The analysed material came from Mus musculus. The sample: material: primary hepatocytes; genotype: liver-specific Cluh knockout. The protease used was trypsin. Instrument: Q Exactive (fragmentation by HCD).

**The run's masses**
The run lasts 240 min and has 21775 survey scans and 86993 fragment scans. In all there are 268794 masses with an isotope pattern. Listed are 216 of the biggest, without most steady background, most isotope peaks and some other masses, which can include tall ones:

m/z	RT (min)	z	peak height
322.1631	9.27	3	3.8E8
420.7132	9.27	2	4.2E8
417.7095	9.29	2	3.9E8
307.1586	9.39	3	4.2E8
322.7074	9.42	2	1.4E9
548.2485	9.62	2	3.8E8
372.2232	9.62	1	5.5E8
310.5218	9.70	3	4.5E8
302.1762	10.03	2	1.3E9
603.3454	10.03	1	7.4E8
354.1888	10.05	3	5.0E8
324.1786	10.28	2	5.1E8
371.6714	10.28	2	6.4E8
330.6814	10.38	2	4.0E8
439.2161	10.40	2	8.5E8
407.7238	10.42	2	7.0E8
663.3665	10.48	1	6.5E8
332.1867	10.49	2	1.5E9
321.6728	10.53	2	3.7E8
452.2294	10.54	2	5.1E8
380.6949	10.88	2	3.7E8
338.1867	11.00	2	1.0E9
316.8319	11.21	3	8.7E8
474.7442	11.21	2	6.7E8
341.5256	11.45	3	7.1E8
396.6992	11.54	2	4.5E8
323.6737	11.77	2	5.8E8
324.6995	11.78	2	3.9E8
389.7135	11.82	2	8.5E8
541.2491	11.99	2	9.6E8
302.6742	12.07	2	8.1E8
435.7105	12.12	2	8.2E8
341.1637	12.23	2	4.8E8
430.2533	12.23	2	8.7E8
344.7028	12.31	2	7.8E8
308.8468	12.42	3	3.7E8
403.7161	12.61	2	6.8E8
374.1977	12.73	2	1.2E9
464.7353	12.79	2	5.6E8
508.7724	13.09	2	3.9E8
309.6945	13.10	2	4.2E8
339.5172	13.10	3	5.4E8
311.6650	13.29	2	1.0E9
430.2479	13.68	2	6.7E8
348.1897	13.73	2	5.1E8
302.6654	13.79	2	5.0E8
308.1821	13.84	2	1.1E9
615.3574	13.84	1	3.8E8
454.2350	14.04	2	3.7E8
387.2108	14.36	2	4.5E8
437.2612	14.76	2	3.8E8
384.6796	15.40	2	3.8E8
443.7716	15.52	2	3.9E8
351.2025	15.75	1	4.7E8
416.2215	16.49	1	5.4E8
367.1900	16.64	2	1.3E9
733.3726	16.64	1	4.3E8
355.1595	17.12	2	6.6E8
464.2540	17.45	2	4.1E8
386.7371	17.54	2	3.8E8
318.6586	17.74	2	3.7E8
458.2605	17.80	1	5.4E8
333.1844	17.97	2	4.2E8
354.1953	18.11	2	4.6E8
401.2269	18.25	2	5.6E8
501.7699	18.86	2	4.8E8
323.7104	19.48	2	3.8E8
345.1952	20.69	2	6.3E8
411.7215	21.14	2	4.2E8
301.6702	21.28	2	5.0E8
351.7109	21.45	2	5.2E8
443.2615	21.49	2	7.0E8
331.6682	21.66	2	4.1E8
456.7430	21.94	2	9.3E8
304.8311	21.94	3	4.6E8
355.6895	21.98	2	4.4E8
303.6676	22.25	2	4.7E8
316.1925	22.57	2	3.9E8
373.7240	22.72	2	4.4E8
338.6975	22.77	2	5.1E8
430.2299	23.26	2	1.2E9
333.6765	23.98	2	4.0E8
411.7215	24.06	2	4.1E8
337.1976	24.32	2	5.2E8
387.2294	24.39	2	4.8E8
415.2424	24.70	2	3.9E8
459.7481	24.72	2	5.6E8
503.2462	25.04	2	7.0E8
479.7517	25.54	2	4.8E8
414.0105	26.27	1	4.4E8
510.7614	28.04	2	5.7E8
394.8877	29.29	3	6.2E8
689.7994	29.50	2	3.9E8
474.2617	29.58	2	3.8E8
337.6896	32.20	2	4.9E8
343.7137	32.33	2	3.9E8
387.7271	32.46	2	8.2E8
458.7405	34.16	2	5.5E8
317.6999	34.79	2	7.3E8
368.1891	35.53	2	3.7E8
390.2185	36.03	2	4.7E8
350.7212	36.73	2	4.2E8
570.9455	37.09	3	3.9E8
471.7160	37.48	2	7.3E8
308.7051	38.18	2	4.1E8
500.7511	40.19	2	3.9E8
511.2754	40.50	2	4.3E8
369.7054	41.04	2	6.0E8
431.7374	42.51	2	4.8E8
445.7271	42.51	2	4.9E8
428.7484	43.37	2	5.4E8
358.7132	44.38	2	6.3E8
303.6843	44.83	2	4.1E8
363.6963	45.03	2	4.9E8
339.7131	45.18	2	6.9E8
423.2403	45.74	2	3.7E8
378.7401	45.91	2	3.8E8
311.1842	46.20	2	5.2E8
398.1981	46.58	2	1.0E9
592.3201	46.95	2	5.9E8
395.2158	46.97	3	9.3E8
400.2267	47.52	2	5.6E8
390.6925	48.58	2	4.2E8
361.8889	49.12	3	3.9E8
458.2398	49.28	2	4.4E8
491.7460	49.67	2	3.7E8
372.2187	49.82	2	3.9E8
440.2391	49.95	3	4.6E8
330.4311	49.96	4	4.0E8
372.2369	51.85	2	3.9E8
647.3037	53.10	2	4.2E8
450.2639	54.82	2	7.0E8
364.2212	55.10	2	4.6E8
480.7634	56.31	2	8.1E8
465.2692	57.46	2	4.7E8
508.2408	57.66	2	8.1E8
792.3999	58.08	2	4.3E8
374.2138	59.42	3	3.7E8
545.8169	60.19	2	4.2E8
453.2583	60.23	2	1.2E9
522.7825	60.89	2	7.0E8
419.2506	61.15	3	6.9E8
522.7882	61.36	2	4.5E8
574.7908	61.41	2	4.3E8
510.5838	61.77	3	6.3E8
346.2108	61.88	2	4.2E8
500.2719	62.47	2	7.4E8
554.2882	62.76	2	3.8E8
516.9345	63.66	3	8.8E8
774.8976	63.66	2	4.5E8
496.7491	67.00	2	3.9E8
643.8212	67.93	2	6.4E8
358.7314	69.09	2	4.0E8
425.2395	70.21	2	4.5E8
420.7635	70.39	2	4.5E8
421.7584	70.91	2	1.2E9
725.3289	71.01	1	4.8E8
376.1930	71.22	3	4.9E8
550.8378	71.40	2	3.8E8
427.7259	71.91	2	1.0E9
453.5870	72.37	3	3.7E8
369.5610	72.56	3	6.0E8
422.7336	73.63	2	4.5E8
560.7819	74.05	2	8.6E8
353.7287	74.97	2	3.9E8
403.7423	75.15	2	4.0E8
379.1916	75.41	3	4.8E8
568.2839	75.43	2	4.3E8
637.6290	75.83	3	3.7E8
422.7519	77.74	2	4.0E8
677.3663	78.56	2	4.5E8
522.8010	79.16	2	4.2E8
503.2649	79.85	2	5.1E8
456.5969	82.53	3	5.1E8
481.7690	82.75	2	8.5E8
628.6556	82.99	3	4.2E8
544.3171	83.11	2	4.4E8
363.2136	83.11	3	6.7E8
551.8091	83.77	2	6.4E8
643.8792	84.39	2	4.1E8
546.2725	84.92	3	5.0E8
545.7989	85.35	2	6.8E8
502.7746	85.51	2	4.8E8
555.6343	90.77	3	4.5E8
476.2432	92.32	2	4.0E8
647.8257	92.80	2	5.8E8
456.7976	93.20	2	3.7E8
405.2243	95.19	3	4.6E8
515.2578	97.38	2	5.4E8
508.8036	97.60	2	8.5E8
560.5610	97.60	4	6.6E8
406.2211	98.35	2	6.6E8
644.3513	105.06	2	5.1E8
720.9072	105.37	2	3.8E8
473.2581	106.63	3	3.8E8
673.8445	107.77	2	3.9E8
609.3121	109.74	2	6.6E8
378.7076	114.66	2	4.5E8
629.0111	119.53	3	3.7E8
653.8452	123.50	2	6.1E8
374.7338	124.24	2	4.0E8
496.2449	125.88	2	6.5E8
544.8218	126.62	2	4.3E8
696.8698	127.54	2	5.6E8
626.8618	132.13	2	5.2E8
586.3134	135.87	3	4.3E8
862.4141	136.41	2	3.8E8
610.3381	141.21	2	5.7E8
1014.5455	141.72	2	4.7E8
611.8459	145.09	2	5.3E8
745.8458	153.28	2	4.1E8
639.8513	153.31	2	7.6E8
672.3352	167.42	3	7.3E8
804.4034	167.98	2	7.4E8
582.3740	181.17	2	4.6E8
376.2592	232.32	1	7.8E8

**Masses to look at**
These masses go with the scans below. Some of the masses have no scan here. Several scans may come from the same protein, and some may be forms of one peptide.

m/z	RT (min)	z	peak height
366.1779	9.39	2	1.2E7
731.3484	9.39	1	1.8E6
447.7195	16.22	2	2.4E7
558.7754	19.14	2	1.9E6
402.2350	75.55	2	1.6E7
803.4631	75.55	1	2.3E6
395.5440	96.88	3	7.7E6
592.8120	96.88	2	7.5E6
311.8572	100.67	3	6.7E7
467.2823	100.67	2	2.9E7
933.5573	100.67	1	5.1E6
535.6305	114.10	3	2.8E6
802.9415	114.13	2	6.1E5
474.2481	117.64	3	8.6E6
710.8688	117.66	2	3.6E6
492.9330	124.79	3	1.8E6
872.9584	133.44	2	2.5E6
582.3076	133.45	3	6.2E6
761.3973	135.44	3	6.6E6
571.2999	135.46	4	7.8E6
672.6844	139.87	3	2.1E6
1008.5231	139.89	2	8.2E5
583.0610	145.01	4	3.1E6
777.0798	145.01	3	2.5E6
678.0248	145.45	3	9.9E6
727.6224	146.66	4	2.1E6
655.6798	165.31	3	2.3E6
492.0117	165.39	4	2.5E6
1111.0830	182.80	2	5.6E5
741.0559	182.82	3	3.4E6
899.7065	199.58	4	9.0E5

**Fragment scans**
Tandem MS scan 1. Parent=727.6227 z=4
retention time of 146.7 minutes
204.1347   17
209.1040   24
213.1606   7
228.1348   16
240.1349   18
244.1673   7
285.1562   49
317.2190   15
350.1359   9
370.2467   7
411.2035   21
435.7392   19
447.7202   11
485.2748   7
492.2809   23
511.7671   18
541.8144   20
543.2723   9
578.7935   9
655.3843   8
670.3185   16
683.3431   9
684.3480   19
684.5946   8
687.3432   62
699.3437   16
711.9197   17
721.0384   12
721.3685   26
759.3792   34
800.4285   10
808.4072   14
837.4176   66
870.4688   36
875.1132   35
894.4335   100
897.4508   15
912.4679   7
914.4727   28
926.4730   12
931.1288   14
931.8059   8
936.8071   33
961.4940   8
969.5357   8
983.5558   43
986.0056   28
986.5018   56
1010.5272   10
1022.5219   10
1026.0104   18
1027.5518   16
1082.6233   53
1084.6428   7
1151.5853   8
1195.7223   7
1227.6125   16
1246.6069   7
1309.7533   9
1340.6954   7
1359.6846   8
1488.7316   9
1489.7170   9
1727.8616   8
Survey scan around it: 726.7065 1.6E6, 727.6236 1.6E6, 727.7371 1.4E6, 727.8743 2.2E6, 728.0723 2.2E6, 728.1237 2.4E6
Proposed sequence: VGQISFDLPRQGDMVLEKPYSEATAR
Est. probability: 90%
Identified fragments:
285.1562	b3
350.1359	int SFD
447.7202	y8++
485.2748	b5
511.7671	y9++
683.3431	y18+++
721.0384	y19+++
721.3685	y19+++ M+1
759.3792	y20+++
808.4072	y21+++
837.4176	y22+++
875.1132	y23+++
894.4335	y8
936.8071	y25+++
1022.5219	y9
1246.6069	y22-H2O++

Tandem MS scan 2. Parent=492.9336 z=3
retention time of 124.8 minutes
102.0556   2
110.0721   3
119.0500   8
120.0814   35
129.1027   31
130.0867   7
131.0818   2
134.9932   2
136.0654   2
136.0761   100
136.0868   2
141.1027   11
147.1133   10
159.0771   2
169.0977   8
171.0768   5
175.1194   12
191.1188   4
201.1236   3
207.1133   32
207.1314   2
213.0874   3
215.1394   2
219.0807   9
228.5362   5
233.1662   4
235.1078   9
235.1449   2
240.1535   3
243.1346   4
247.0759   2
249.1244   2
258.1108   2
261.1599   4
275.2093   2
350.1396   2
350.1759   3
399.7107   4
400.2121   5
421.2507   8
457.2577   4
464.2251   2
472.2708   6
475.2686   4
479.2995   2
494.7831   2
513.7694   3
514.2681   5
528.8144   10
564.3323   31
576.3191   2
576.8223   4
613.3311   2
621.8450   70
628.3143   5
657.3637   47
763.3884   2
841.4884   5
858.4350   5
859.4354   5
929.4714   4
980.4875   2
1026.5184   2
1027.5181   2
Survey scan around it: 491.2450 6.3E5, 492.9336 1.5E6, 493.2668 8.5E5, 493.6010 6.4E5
Proposed sequence: YADALQEIIRER
Est. probability: 99%
Identified fragments:
102.0556	imm(E)
136.0761	imm(Y)
175.1194	y1
207.1133	a2
215.1394	int EI-CO
235.1078	b2
243.1346	int EI
258.1108	int QE
350.1396	b3
472.2708	y7++
528.8144	y8++
564.3323	y9++
613.3311	y10-NH3++
621.8450	y10++
657.3637	y11++

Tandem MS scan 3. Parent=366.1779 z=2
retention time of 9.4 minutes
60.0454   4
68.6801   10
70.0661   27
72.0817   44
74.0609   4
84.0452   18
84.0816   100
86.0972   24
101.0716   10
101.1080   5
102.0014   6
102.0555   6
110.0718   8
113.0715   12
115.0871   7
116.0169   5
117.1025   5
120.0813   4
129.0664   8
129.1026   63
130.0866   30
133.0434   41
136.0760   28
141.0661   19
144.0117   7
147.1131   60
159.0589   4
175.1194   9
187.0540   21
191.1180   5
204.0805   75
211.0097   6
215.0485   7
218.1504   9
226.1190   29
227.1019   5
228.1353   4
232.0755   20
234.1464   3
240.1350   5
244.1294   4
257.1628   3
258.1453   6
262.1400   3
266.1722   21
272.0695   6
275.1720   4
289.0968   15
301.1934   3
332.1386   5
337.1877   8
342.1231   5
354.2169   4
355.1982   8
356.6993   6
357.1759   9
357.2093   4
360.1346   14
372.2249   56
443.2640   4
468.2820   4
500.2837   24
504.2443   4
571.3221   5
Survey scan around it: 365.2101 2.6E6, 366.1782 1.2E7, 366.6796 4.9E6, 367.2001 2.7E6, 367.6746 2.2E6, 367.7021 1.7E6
Proposed sequence: C[+57.0215]AGAPQK
Est. probability: 99%
Identified fragments:
70.0661	imm(P)
84.0452	imm(Q-NH3)
84.0816	imm(K-NH3)
101.0716	imm(Q)
101.1080	imm(K)
129.0664	int AG
129.1026	y1-H2O
130.0866	y1-NH3
133.0434	a1
147.1131	y1
204.0805	a2
226.1190	int PQ
232.0755	b2
257.1628	y2-H2O
258.1453	y2-NH3
275.1720	y2
289.0968	b3
332.1386	a4
342.1231	b4-H2O
354.2169	y3-H2O
355.1982	y3-NH3
357.1759	parent-H2O++
360.1346	b4
372.2249	y3
443.2640	y4
500.2837	y5
571.3221	y6

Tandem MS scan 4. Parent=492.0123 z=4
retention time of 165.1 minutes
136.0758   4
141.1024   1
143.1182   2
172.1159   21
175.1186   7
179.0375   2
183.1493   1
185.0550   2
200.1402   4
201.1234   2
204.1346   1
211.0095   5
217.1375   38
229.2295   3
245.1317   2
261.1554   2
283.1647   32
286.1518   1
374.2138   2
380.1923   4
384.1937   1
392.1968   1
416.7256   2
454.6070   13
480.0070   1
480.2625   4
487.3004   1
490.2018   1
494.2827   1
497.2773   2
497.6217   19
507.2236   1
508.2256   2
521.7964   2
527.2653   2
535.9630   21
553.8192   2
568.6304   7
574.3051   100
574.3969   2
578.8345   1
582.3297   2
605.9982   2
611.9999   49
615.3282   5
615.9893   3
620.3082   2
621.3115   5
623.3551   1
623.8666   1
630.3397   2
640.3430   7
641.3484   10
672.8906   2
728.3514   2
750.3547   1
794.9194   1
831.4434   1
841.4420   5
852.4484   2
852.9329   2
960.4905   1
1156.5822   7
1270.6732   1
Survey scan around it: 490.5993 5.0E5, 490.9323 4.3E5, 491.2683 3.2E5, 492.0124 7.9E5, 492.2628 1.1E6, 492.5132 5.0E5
Proposed sequence: MIDDEVRILISDAYRR
Est. probability: 99%
Identified fragments:
136.0758	imm(Y)
175.1186	y1
201.1234	int IS
217.1375	a2
245.1317	b2
283.1647	y4++
384.1937	y6++
454.6070	y11+++
494.2827	y3
497.2773	y8++
497.6217	y12+++
535.9630	y13+++
553.8192	y9++
574.3051	y14+++
611.9999	y15+++
623.3551	y10-NH3++
672.8906	y11-NH3++
750.3547	y6-NH3
794.9194	y13-NH3++
852.4484	y14-NH3++

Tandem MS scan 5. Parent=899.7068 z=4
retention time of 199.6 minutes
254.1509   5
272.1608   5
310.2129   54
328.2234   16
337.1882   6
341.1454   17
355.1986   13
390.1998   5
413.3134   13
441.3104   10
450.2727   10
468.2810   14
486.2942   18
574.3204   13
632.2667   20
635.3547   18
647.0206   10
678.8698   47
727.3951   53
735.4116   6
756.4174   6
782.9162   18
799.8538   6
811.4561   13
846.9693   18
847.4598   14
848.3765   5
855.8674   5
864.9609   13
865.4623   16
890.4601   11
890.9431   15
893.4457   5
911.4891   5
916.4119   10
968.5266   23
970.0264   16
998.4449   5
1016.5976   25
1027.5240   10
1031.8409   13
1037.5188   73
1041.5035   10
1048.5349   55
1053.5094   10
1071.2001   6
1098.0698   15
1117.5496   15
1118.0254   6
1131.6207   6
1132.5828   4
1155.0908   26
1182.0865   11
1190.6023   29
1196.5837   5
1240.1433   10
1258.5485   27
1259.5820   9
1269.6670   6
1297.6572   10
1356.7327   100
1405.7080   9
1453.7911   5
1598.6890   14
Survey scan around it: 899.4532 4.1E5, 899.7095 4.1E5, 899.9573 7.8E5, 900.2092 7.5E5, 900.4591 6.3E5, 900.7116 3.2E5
Proposed sequence: LASLTPGFSGADVANVC[+57.0215]NEAALIAARHLSDAINEK
Est. probability: 90%
Identified fragments:
254.1509	b3-H2O
272.1608	b3
390.1998	y3
468.2810	b5-H2O
486.2942	b5
574.3204	y5
811.4561	y15++
846.9693	y16++
911.4891	y17++
968.5266	y18++
1037.5188	y30+++
1048.5349	y19++
1071.2001	y31+++
1098.0698	y20++
1117.5496	b12
1155.0908	y21++
1182.0865	y22-NH3++
1190.6023	y22++
1240.1433	y23++
1297.6572	y24++

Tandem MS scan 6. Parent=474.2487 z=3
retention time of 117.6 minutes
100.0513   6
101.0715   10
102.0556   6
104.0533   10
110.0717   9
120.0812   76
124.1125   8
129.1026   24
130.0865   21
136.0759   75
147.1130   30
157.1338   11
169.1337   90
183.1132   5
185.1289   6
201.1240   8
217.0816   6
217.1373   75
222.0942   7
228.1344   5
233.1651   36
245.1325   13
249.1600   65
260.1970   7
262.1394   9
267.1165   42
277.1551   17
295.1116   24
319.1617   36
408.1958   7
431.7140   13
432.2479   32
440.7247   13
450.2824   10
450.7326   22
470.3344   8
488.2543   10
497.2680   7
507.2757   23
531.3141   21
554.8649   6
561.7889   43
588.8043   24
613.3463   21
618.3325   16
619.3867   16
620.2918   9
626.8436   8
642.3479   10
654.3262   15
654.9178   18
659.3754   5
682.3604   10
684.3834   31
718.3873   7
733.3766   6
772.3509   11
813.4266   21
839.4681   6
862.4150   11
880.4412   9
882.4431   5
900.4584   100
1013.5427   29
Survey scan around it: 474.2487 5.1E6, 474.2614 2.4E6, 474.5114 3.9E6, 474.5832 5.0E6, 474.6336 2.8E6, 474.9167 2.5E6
Proposed sequence: IMYLSEAYFRK
Est. probability: 99%
Identified fragments:
102.0556	imm(E)
104.0533	imm(M)
120.0812	imm(F)
129.1026	y1-H2O
130.0865	y1-NH3
136.0759	imm(Y)
147.1130	y1
183.1132	int LS-H2O
201.1240	int LS
217.0816	int SE
217.1373	a2
245.1325	b2
249.1600	int YL-CO
267.1165	int MY-CO
277.1551	int YL
295.1116	int MY
408.1958	b3
450.2824	y3
450.7326	y7++
507.2757	y8++
588.8043	y9++
613.3463	y4
654.3262	y10++
684.3834	y5
813.4266	y6
882.4431	y7-H2O
900.4584	y7
1013.5427	y8
Likely co-fragmented peptide: FIDNPRHIEIQVLGDK [z=4] - y2 262.1394, y3 319.1617, y4 432.2479, y5 531.3141, y6 659.3754, b7 880.4412

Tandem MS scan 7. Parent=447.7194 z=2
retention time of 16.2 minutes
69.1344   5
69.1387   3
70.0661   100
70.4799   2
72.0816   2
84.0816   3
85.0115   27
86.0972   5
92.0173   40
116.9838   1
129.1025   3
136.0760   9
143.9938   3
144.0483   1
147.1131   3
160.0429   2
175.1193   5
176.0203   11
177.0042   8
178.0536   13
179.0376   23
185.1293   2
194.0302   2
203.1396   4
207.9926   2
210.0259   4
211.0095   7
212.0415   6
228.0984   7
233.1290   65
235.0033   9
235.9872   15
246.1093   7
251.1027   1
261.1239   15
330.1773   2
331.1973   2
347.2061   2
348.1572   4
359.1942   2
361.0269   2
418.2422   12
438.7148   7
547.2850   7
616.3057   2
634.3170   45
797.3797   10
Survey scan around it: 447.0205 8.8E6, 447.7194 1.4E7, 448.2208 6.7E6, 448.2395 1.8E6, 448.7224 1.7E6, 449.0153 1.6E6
Proposed sequence: PYSEATAR
Est. probability: 99%
Identified fragments:
70.0661	imm(P)
136.0760	imm(Y)
175.1193	y1
233.1290	a2
251.1027	int YS
261.1239	b2
330.1773	y3-NH3
347.2061	y3
348.1572	b3
418.2422	y4
438.7148	parent-H2O++
547.2850	y5
616.3057	y6-H2O
634.3170	y6
797.3797	y7

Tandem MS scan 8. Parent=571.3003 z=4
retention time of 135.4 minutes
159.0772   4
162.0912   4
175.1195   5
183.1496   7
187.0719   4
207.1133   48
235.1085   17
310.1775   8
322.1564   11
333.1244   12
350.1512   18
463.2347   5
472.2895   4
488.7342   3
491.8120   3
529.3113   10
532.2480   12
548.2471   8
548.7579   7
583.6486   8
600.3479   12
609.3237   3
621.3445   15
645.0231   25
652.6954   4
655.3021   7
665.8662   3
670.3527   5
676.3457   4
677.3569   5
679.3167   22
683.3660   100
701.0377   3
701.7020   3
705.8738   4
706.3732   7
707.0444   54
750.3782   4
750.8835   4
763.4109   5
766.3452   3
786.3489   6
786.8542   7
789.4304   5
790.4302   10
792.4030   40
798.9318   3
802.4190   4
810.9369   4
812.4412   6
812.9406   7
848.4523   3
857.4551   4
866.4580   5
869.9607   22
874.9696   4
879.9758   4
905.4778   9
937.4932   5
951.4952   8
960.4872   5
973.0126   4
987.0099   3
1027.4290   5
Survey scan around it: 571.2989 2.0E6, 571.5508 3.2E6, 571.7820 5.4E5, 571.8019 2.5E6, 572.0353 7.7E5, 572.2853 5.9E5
Proposed sequence: YADALQEIIRERDVSVNYK
Est. probability: 90%
Identified fragments:
159.0772	int AD-CO
187.0719	int AD
207.1133	a2
235.1085	b2
310.1775	y2
583.6486	y14+++
621.3445	y15+++
645.0231	y16+++
683.3660	y17+++
707.0444	y18+++
810.9369	y13++
866.4580	y14-NH3++
874.9696	y14++
987.0099	b17++

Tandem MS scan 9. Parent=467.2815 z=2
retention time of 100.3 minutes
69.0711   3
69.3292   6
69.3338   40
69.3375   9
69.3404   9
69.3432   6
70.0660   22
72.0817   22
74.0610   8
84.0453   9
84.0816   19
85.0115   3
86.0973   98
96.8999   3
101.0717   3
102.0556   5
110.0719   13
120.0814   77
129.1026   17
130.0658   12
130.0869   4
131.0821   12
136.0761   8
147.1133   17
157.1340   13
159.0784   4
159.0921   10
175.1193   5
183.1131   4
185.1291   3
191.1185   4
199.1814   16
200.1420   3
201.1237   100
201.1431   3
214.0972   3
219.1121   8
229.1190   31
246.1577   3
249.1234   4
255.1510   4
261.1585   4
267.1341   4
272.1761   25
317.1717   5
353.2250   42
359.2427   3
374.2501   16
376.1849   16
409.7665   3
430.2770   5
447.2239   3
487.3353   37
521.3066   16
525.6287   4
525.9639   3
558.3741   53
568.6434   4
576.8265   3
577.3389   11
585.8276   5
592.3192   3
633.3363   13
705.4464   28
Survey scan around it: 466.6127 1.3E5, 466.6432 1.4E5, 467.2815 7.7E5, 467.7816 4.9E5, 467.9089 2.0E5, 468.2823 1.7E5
Proposed sequence: DLFALARK
Est. probability: 99%
Identified fragments:
84.0816	imm(K-NH3)
86.0973	imm(L/I)
120.0814	imm(F)
129.1026	y1-H2O
130.0869	y1-NH3
147.1133	y1
157.1340	int AL-CO
185.1291	int AL
191.1185	int FA-CO
201.1237	a2
219.1121	int FA
229.1190	b2
261.1585	int LF
353.2250	y6++
374.2501	y3
376.1849	b3
409.7665	y7++
447.2239	b4
487.3353	y4
558.3741	y5
705.4464	y6

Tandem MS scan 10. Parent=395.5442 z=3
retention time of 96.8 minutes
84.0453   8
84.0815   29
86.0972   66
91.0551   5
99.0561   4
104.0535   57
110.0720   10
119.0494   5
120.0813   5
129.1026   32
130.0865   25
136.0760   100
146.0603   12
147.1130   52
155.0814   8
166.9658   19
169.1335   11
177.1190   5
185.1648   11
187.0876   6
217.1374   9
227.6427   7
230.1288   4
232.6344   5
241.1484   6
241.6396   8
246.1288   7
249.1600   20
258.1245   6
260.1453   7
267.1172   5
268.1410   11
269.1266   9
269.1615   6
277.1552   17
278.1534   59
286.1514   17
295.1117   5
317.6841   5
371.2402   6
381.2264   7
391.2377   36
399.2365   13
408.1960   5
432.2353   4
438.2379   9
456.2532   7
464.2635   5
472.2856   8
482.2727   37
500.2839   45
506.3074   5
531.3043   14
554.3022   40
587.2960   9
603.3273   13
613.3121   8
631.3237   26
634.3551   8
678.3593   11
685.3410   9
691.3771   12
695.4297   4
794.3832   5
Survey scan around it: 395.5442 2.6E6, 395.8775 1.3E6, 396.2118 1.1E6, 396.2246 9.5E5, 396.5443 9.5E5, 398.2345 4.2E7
Proposed sequence: ERITMYLMK
Est. probability: 99%
Identified fragments:
84.0453	imm(E-H2O)
84.0815	imm(K-NH3)
86.0972	imm(L/I)
104.0535	imm(M)
129.1026	y1-H2O
130.0865	y1-NH3
136.0760	imm(Y)
147.1130	y1
241.6396	b4-H2O++
249.1600	int YL-CO
260.1453	y2-H2O
267.1172	int MY-CO
268.1410	b2-H2O
269.1266	b2-NH3
277.1552	int YL
278.1534	y2
286.1514	b2
295.1117	int MY
371.2402	a3
381.2264	b3-H2O
391.2377	y3
399.2365	b3
408.1960	int MYL
472.2856	a4
482.2727	b4-H2O
500.2839	b4
554.3022	y4
603.3273	a5
613.3121	b5-H2O
631.3237	b5
685.3410	y5
794.3832	b6

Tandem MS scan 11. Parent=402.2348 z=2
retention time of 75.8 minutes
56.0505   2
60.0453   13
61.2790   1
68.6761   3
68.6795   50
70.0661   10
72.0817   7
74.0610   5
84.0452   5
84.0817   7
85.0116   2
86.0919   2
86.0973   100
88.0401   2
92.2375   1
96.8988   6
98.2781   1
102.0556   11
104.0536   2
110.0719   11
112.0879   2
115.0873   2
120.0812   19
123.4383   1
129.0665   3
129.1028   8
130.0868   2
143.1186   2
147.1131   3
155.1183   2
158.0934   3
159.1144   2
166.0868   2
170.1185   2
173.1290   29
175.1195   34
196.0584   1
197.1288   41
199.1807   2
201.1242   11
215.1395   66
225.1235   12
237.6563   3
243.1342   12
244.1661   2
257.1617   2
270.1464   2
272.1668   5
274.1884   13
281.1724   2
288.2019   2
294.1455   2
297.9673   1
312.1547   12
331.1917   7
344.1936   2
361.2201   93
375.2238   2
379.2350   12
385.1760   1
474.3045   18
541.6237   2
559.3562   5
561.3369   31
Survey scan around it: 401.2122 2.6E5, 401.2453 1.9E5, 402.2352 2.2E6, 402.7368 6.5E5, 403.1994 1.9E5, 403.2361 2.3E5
Proposed sequence: ELSLSVR
Est. probability: 95%
Identified fragments:
60.0453	imm(S)
72.0817	imm(V)
84.0452	imm(E-H2O)
86.0973	imm(L/I)
102.0556	a1
112.0879	imm(R-NH3)
158.0934	y1-NH3
173.1290	int LS-CO
175.1195	y1
201.1242	int LS
215.1395	a2
225.1235	b2-H2O
237.6563	y4++
243.1342	b2
257.1617	y2-NH3
272.1668	y5-H2O++
274.1884	y2
281.1724	y5++
312.1547	b3-H2O
344.1936	y3-NH3
361.2201	y3
474.3045	y4
561.3369	y5

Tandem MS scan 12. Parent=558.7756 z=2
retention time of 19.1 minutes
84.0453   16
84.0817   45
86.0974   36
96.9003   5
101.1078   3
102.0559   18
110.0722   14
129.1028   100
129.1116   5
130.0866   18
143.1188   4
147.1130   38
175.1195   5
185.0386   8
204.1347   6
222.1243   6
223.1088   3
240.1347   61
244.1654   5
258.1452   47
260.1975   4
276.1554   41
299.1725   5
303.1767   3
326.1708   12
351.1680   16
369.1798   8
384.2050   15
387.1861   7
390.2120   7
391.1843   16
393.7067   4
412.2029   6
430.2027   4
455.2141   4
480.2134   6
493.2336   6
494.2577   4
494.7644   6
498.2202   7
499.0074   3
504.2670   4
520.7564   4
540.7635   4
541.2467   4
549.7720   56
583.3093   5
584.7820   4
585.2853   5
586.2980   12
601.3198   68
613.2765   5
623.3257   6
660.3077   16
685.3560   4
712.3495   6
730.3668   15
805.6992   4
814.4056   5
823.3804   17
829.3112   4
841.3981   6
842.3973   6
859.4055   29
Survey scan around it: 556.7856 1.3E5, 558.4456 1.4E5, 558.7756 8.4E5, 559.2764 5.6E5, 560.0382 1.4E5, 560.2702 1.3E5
Proposed sequence: EKEEPLN[+0.9840]EK
Est. probability: 99%
Identified fragments:
84.0453	imm(E-H2O)
84.0817	imm(K-NH3)
86.0974	imm(L/I)
101.1078	imm(K)
102.0559	a1
129.1028	y1-H2O
130.0866	y1-NH3
147.1130	y1
240.1347	b2-H2O
258.1452	b2
276.1554	y2
326.1708	int PLN[+0.9840]
369.1798	b3-H2O
387.1861	b3
391.1843	y3
412.2029	b7-H2O++
430.2027	y7++
455.2141	int EPLN[+0.9840]
494.2577	y8++
498.2202	b4-H2O
504.2670	y4
549.7720	parent-H2O++
583.3093	y5-H2O
585.2853	a5
601.3198	y5
613.2765	b5
712.3495	y6-H2O
730.3668	y6
823.3804	b7-H2O
841.3981	b7
842.3973	b7 M+1
859.4055	y7

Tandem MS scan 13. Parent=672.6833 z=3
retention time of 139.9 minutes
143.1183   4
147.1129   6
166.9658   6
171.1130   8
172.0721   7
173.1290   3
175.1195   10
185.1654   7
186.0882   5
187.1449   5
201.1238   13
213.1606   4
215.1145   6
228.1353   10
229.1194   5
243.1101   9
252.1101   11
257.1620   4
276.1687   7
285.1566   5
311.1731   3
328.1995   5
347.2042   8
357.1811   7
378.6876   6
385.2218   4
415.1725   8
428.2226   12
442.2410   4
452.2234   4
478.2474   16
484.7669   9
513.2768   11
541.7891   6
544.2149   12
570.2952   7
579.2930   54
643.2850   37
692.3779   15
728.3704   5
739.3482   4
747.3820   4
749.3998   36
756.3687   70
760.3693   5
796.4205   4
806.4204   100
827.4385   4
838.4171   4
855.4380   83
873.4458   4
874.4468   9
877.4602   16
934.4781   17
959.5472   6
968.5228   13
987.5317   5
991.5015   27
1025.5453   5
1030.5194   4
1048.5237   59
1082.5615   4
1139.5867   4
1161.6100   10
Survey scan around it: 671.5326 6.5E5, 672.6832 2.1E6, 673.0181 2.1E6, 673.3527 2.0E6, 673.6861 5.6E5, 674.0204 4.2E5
Proposed sequence: NHYEVLVLGGGAGGITMATR
Est. probability: 99%
Identified fragments:
143.1183	int LG-CO
171.1130	int LG
172.0721	int GGG
175.1195	y1
185.1654	int VL-CO
186.0882	int GGA
201.1238	int EV-CO
213.1606	int VL
228.1353	int LGG
229.1194	int EV
243.1101	int GGGA
252.1101	b2
276.1687	y2
285.1566	int LGGG
347.2042	y3
378.6876	b6++
415.1725	b3
428.2226	b7++
478.2474	y4
484.7669	b8++
513.2768	b9++
541.7891	b10++
544.2149	b4
570.2952	b11++
579.2930	y5
643.2850	b5
692.3779	y6
728.3704	a6
739.3482	b6-NH3
749.3998	y7
756.3687	b6
806.4204	y8
827.4385	a7
838.4171	b7-NH3
855.4380	b7
877.4602	y9
934.4781	y10
968.5228	b8
991.5015	y11
1025.5453	b9
1030.5194	y12-H2O
1048.5237	y12
1082.5615	b10
1139.5867	b11
1161.6100	y13

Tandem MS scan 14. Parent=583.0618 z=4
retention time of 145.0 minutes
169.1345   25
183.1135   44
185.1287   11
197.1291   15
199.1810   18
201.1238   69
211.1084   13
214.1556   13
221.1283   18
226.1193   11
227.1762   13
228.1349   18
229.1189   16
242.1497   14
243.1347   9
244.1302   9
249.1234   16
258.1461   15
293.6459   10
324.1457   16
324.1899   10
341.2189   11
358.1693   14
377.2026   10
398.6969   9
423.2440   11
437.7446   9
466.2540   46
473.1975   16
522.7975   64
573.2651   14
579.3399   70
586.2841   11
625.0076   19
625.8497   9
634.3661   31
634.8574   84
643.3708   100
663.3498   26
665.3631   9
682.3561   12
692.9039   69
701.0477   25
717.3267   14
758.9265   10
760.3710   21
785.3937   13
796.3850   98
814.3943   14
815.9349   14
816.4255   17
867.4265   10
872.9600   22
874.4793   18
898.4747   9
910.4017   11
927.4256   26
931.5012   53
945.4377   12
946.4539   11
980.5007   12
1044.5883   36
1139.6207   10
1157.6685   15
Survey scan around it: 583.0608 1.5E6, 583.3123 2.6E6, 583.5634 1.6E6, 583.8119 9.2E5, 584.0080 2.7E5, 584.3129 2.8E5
Proposed sequence: EVLDKNDMVQLLGPRPFTEK
Est. probability: 99%
Identified fragments:
199.1810	int LL-CO
201.1238	a2
211.1084	b2-H2O
214.1556	int QL-CO
221.1283	int FT-CO
227.1762	int LL
228.1349	int VQ
229.1189	b2
242.1497	int QL
244.1302	int DK
249.1234	int FT
258.1461	y2-H2O
324.1899	b3-H2O
341.2189	int VQL
377.2026	y3
398.6969	b7-H2O++
437.7446	y7++
466.2540	y8++
473.1975	int DKND
522.7975	y9++
579.3399	y10++
625.0076	y16+++
634.3661	y11-H2O++
634.8574	y11-NH3++
643.3708	y11++
663.3498	y17+++
692.9039	y12++
701.0477	y18+++
796.3850	b7-H2O
814.3943	b7
815.9349	y14++
872.9600	y15++
874.4793	y7
927.4256	b8-H2O
931.5012	y8
945.4377	b8
1044.5883	y9
1157.6685	y10

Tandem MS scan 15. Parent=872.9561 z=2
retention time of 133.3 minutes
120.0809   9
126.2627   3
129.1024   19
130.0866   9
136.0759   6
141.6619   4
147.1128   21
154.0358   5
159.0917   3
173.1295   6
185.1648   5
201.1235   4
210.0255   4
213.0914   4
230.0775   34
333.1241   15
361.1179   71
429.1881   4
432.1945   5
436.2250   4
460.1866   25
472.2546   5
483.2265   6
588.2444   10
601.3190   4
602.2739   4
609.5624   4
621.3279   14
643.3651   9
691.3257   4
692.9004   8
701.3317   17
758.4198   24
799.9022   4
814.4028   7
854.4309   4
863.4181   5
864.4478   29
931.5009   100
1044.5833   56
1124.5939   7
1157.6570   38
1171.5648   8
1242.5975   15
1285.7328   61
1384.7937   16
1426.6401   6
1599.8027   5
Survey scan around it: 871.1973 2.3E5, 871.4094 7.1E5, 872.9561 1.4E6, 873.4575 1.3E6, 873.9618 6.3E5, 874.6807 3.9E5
Against scan 14, this peptide measures about 584.32 Da lighter. Shared peaks include scan 14's y8, y9, y10, y11++ and y12++. Shifted by that mass: scan 14's b7 to 230.0775 (b2 here), b8 to 361.1179 (b3 here).
Proposed sequence: NDMVQLLGPRPFTEK
Est. probability: 99%
Identified fragments:
120.0809	imm(F)
129.1024	y1-H2O
130.0866	y1-NH3
147.1128	y1
230.0775	b2
333.1241	a3
361.1179	b3
432.1945	a4
460.1866	b4
588.2444	b5
621.3279	y5
643.3651	y11++
692.9004	y12++
701.3317	b6
758.4198	y13++
799.9022	b14++
864.4478	parent-NH3++
931.5009	y8
1044.5833	y9
1124.5939	b10
1157.6570	y10
1285.7328	y11
1384.7937	y12

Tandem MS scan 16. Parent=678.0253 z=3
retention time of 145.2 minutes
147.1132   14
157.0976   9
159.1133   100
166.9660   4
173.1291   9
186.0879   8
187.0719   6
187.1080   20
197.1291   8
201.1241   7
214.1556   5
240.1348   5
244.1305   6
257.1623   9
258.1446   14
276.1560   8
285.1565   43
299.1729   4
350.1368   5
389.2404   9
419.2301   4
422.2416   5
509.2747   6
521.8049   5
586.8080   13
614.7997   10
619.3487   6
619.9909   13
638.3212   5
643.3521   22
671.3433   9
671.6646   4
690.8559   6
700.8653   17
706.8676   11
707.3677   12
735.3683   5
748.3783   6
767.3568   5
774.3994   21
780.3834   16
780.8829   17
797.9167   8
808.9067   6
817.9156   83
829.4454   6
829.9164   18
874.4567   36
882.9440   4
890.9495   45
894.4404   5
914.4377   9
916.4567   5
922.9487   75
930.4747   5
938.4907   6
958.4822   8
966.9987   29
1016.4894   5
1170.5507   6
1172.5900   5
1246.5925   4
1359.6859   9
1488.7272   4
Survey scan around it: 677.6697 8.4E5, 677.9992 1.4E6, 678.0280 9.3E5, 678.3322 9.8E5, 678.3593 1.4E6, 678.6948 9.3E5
Proposed sequence: VGQISFDLPRQGDMVLEK
Est. probability: 99%
Identified fragments:
147.1132	y1
157.0976	b2
173.1291	int IS-CO
186.0879	int GQ
201.1241	int IS
257.1623	a3
258.1446	y2-H2O
276.1560	y2
285.1565	b3
299.1729	int GQI
350.1368	int SFD
389.2404	y3
586.8080	y10++
619.3487	y5
643.3521	y11++
700.8653	y12++
707.3677	b13++
774.3994	y13++
808.9067	y14-H2O++
817.9156	y14++
874.4567	y15++
938.4907	y16++
958.4822	y17-NH3++
966.9987	y17++

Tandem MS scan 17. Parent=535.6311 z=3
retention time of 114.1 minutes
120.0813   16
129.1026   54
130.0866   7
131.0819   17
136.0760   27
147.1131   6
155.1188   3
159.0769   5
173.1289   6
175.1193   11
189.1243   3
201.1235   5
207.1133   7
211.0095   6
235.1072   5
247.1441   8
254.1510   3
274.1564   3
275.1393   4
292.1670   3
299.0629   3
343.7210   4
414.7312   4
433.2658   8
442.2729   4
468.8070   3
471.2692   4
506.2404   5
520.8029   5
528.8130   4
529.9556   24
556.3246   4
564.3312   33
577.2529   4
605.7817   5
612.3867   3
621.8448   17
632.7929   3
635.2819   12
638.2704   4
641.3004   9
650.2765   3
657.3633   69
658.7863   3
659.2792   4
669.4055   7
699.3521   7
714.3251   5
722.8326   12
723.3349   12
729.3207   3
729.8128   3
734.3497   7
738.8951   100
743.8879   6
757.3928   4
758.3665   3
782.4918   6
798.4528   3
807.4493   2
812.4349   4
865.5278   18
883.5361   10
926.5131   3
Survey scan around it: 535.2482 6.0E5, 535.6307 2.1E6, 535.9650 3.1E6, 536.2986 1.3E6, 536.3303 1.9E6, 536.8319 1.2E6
Relative to scan 2, the neutral mass is about 128.09 Da heavier. The peaks in common include that scan's y1, y8++, y9++, y10++ and y11++.
Proposed sequence: KYADALQEIIRER
Est. probability: 99%
Identified fragments:
136.0760	imm(Y)
175.1193	y1
207.1133	int YA-CO
235.1072	int YA
274.1564	b2-H2O
275.1393	b5++
292.1670	b2
343.7210	y5++
528.8130	y8++
529.9556	parent-NH3+++
556.3246	y4-NH3
564.3312	y9++
621.8448	y10++
657.3633	y11++
669.4055	y5-NH3
738.8951	y12++
798.4528	y6-NH3
926.5131	y7-NH3

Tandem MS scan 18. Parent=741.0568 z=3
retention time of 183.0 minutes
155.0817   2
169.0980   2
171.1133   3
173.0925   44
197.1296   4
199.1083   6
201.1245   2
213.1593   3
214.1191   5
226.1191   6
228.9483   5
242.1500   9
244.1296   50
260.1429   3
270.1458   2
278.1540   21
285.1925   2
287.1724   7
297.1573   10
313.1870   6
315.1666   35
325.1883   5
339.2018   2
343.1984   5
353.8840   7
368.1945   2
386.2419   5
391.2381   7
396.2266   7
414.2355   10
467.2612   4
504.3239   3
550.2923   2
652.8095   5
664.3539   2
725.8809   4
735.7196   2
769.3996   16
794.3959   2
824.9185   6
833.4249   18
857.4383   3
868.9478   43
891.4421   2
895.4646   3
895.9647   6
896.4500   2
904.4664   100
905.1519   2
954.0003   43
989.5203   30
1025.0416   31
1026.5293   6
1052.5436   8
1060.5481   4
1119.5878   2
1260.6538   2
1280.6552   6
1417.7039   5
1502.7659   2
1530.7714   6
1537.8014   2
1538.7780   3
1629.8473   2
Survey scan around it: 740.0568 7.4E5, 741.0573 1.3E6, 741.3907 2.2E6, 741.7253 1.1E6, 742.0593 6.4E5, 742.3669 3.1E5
Proposed sequence: TAAAVAAQSGILDRTMC[+57.0215]LIMK
Est. probability: 99%
Identified fragments:
155.0817	b2-H2O
171.1133	int AV
173.0925	b2
214.1191	int AAA
226.1191	b3-H2O
242.1500	int AAV
244.1296	b3
260.1429	y2-H2O
278.1540	y2
287.1724	a4
297.1573	b4-H2O
313.1870	int AAAV
315.1666	b4
386.2419	a5
391.2381	y3
396.2266	b5-H2O
414.2355	b5
467.2612	b6-H2O
504.3239	y4
664.3539	y5
725.8809	y12++
769.3996	y13++
824.9185	y14-NH3++
833.4249	y14++
868.9478	y15++
895.4646	y16-H2O++
896.4500	y7
904.4664	y16++
954.0003	y17++
989.5203	y18++
1025.0416	y19++
1052.5436	y8
1060.5481	y20++
1280.6552	y10
1537.8014	y13

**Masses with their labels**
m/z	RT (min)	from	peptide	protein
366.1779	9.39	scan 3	C[+57.0215]AGAPQK	Sqor
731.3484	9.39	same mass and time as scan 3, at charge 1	C[+57.0215]AGAPQK	Sqor
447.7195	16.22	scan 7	PYSEATAR	Afg3l2
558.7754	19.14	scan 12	EKEEPLN[+0.9840]EK	Afg3l2
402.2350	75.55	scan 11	ELSLSVR	Sqor
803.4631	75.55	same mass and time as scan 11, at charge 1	ELSLSVR	Sqor
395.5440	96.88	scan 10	ERITMYLMK	Sqor
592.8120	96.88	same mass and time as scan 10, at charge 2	ERITMYLMK	Sqor
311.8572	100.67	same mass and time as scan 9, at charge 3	DLFALARK	Afg3l2
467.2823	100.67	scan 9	DLFALARK	Afg3l2
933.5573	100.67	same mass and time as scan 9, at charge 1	DLFALARK	Afg3l2
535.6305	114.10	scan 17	KYADALQEIIRER	Sqor
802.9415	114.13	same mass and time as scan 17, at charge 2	KYADALQEIIRER	Sqor
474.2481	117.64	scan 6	IMYLSEAYFRK	Sqor
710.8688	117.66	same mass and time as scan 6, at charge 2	IMYLSEAYFRK	Sqor
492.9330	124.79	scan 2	YADALQEIIRER	Sqor
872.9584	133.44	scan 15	NDMVQLLGPRPFTEK	Afg3l2
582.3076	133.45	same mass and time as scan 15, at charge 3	NDMVQLLGPRPFTEK	Afg3l2
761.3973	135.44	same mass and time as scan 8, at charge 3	YADALQEIIRERDVSVNYK	Sqor
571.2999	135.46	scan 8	YADALQEIIRERDVSVNYK	Sqor
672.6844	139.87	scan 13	NHYEVLVLGGGAGGITMATR	Sqor
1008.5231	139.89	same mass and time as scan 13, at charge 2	NHYEVLVLGGGAGGITMATR	Sqor
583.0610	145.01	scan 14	EVLDKNDMVQLLGPRPFTEK	Afg3l2
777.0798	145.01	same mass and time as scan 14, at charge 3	EVLDKNDMVQLLGPRPFTEK	Afg3l2
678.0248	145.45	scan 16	VGQISFDLPRQGDMVLEK	Afg3l2
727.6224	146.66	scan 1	VGQISFDLPRQGDMVLEKPYSEATAR	Afg3l2
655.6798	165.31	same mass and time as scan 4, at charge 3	MIDDEVRILISDAYRR	Afg3l2
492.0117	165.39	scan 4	MIDDEVRILISDAYRR	Afg3l2
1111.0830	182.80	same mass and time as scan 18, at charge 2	TAAAVAAQSGILDRTMC[+57.0215]LIMK	Sqor
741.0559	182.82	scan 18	TAAAVAAQSGILDRTMC[+57.0215]LIMK	Sqor
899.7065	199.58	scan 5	LASLTPGFSGADVANVC[+57.0215]NEAALIAARHLSDAINEK	Afg3l2

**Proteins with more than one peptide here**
- Scans 1, 4, 5, 7, 9, 12, 14, 15 and 16: 9 peptides of Mitochondrial inner membrane m-AAA protease component AFG3L2 (Afg3l2, Q8JZQ2). These scans cover residues 390-397, 508-542, 669-710, 733-752 and 791-799 of its 802 residues.
- Scans 2, 3, 6, 8, 10, 11, 13, 17 and 18: 9 peptides of Sulfide:quinone oxidoreductase, mitochondrial (Sqor, Q9R112). These scans cover residues 42-61, 95-101, 201-218, 241-260, 345-365 and 410-418 of its 450 residues.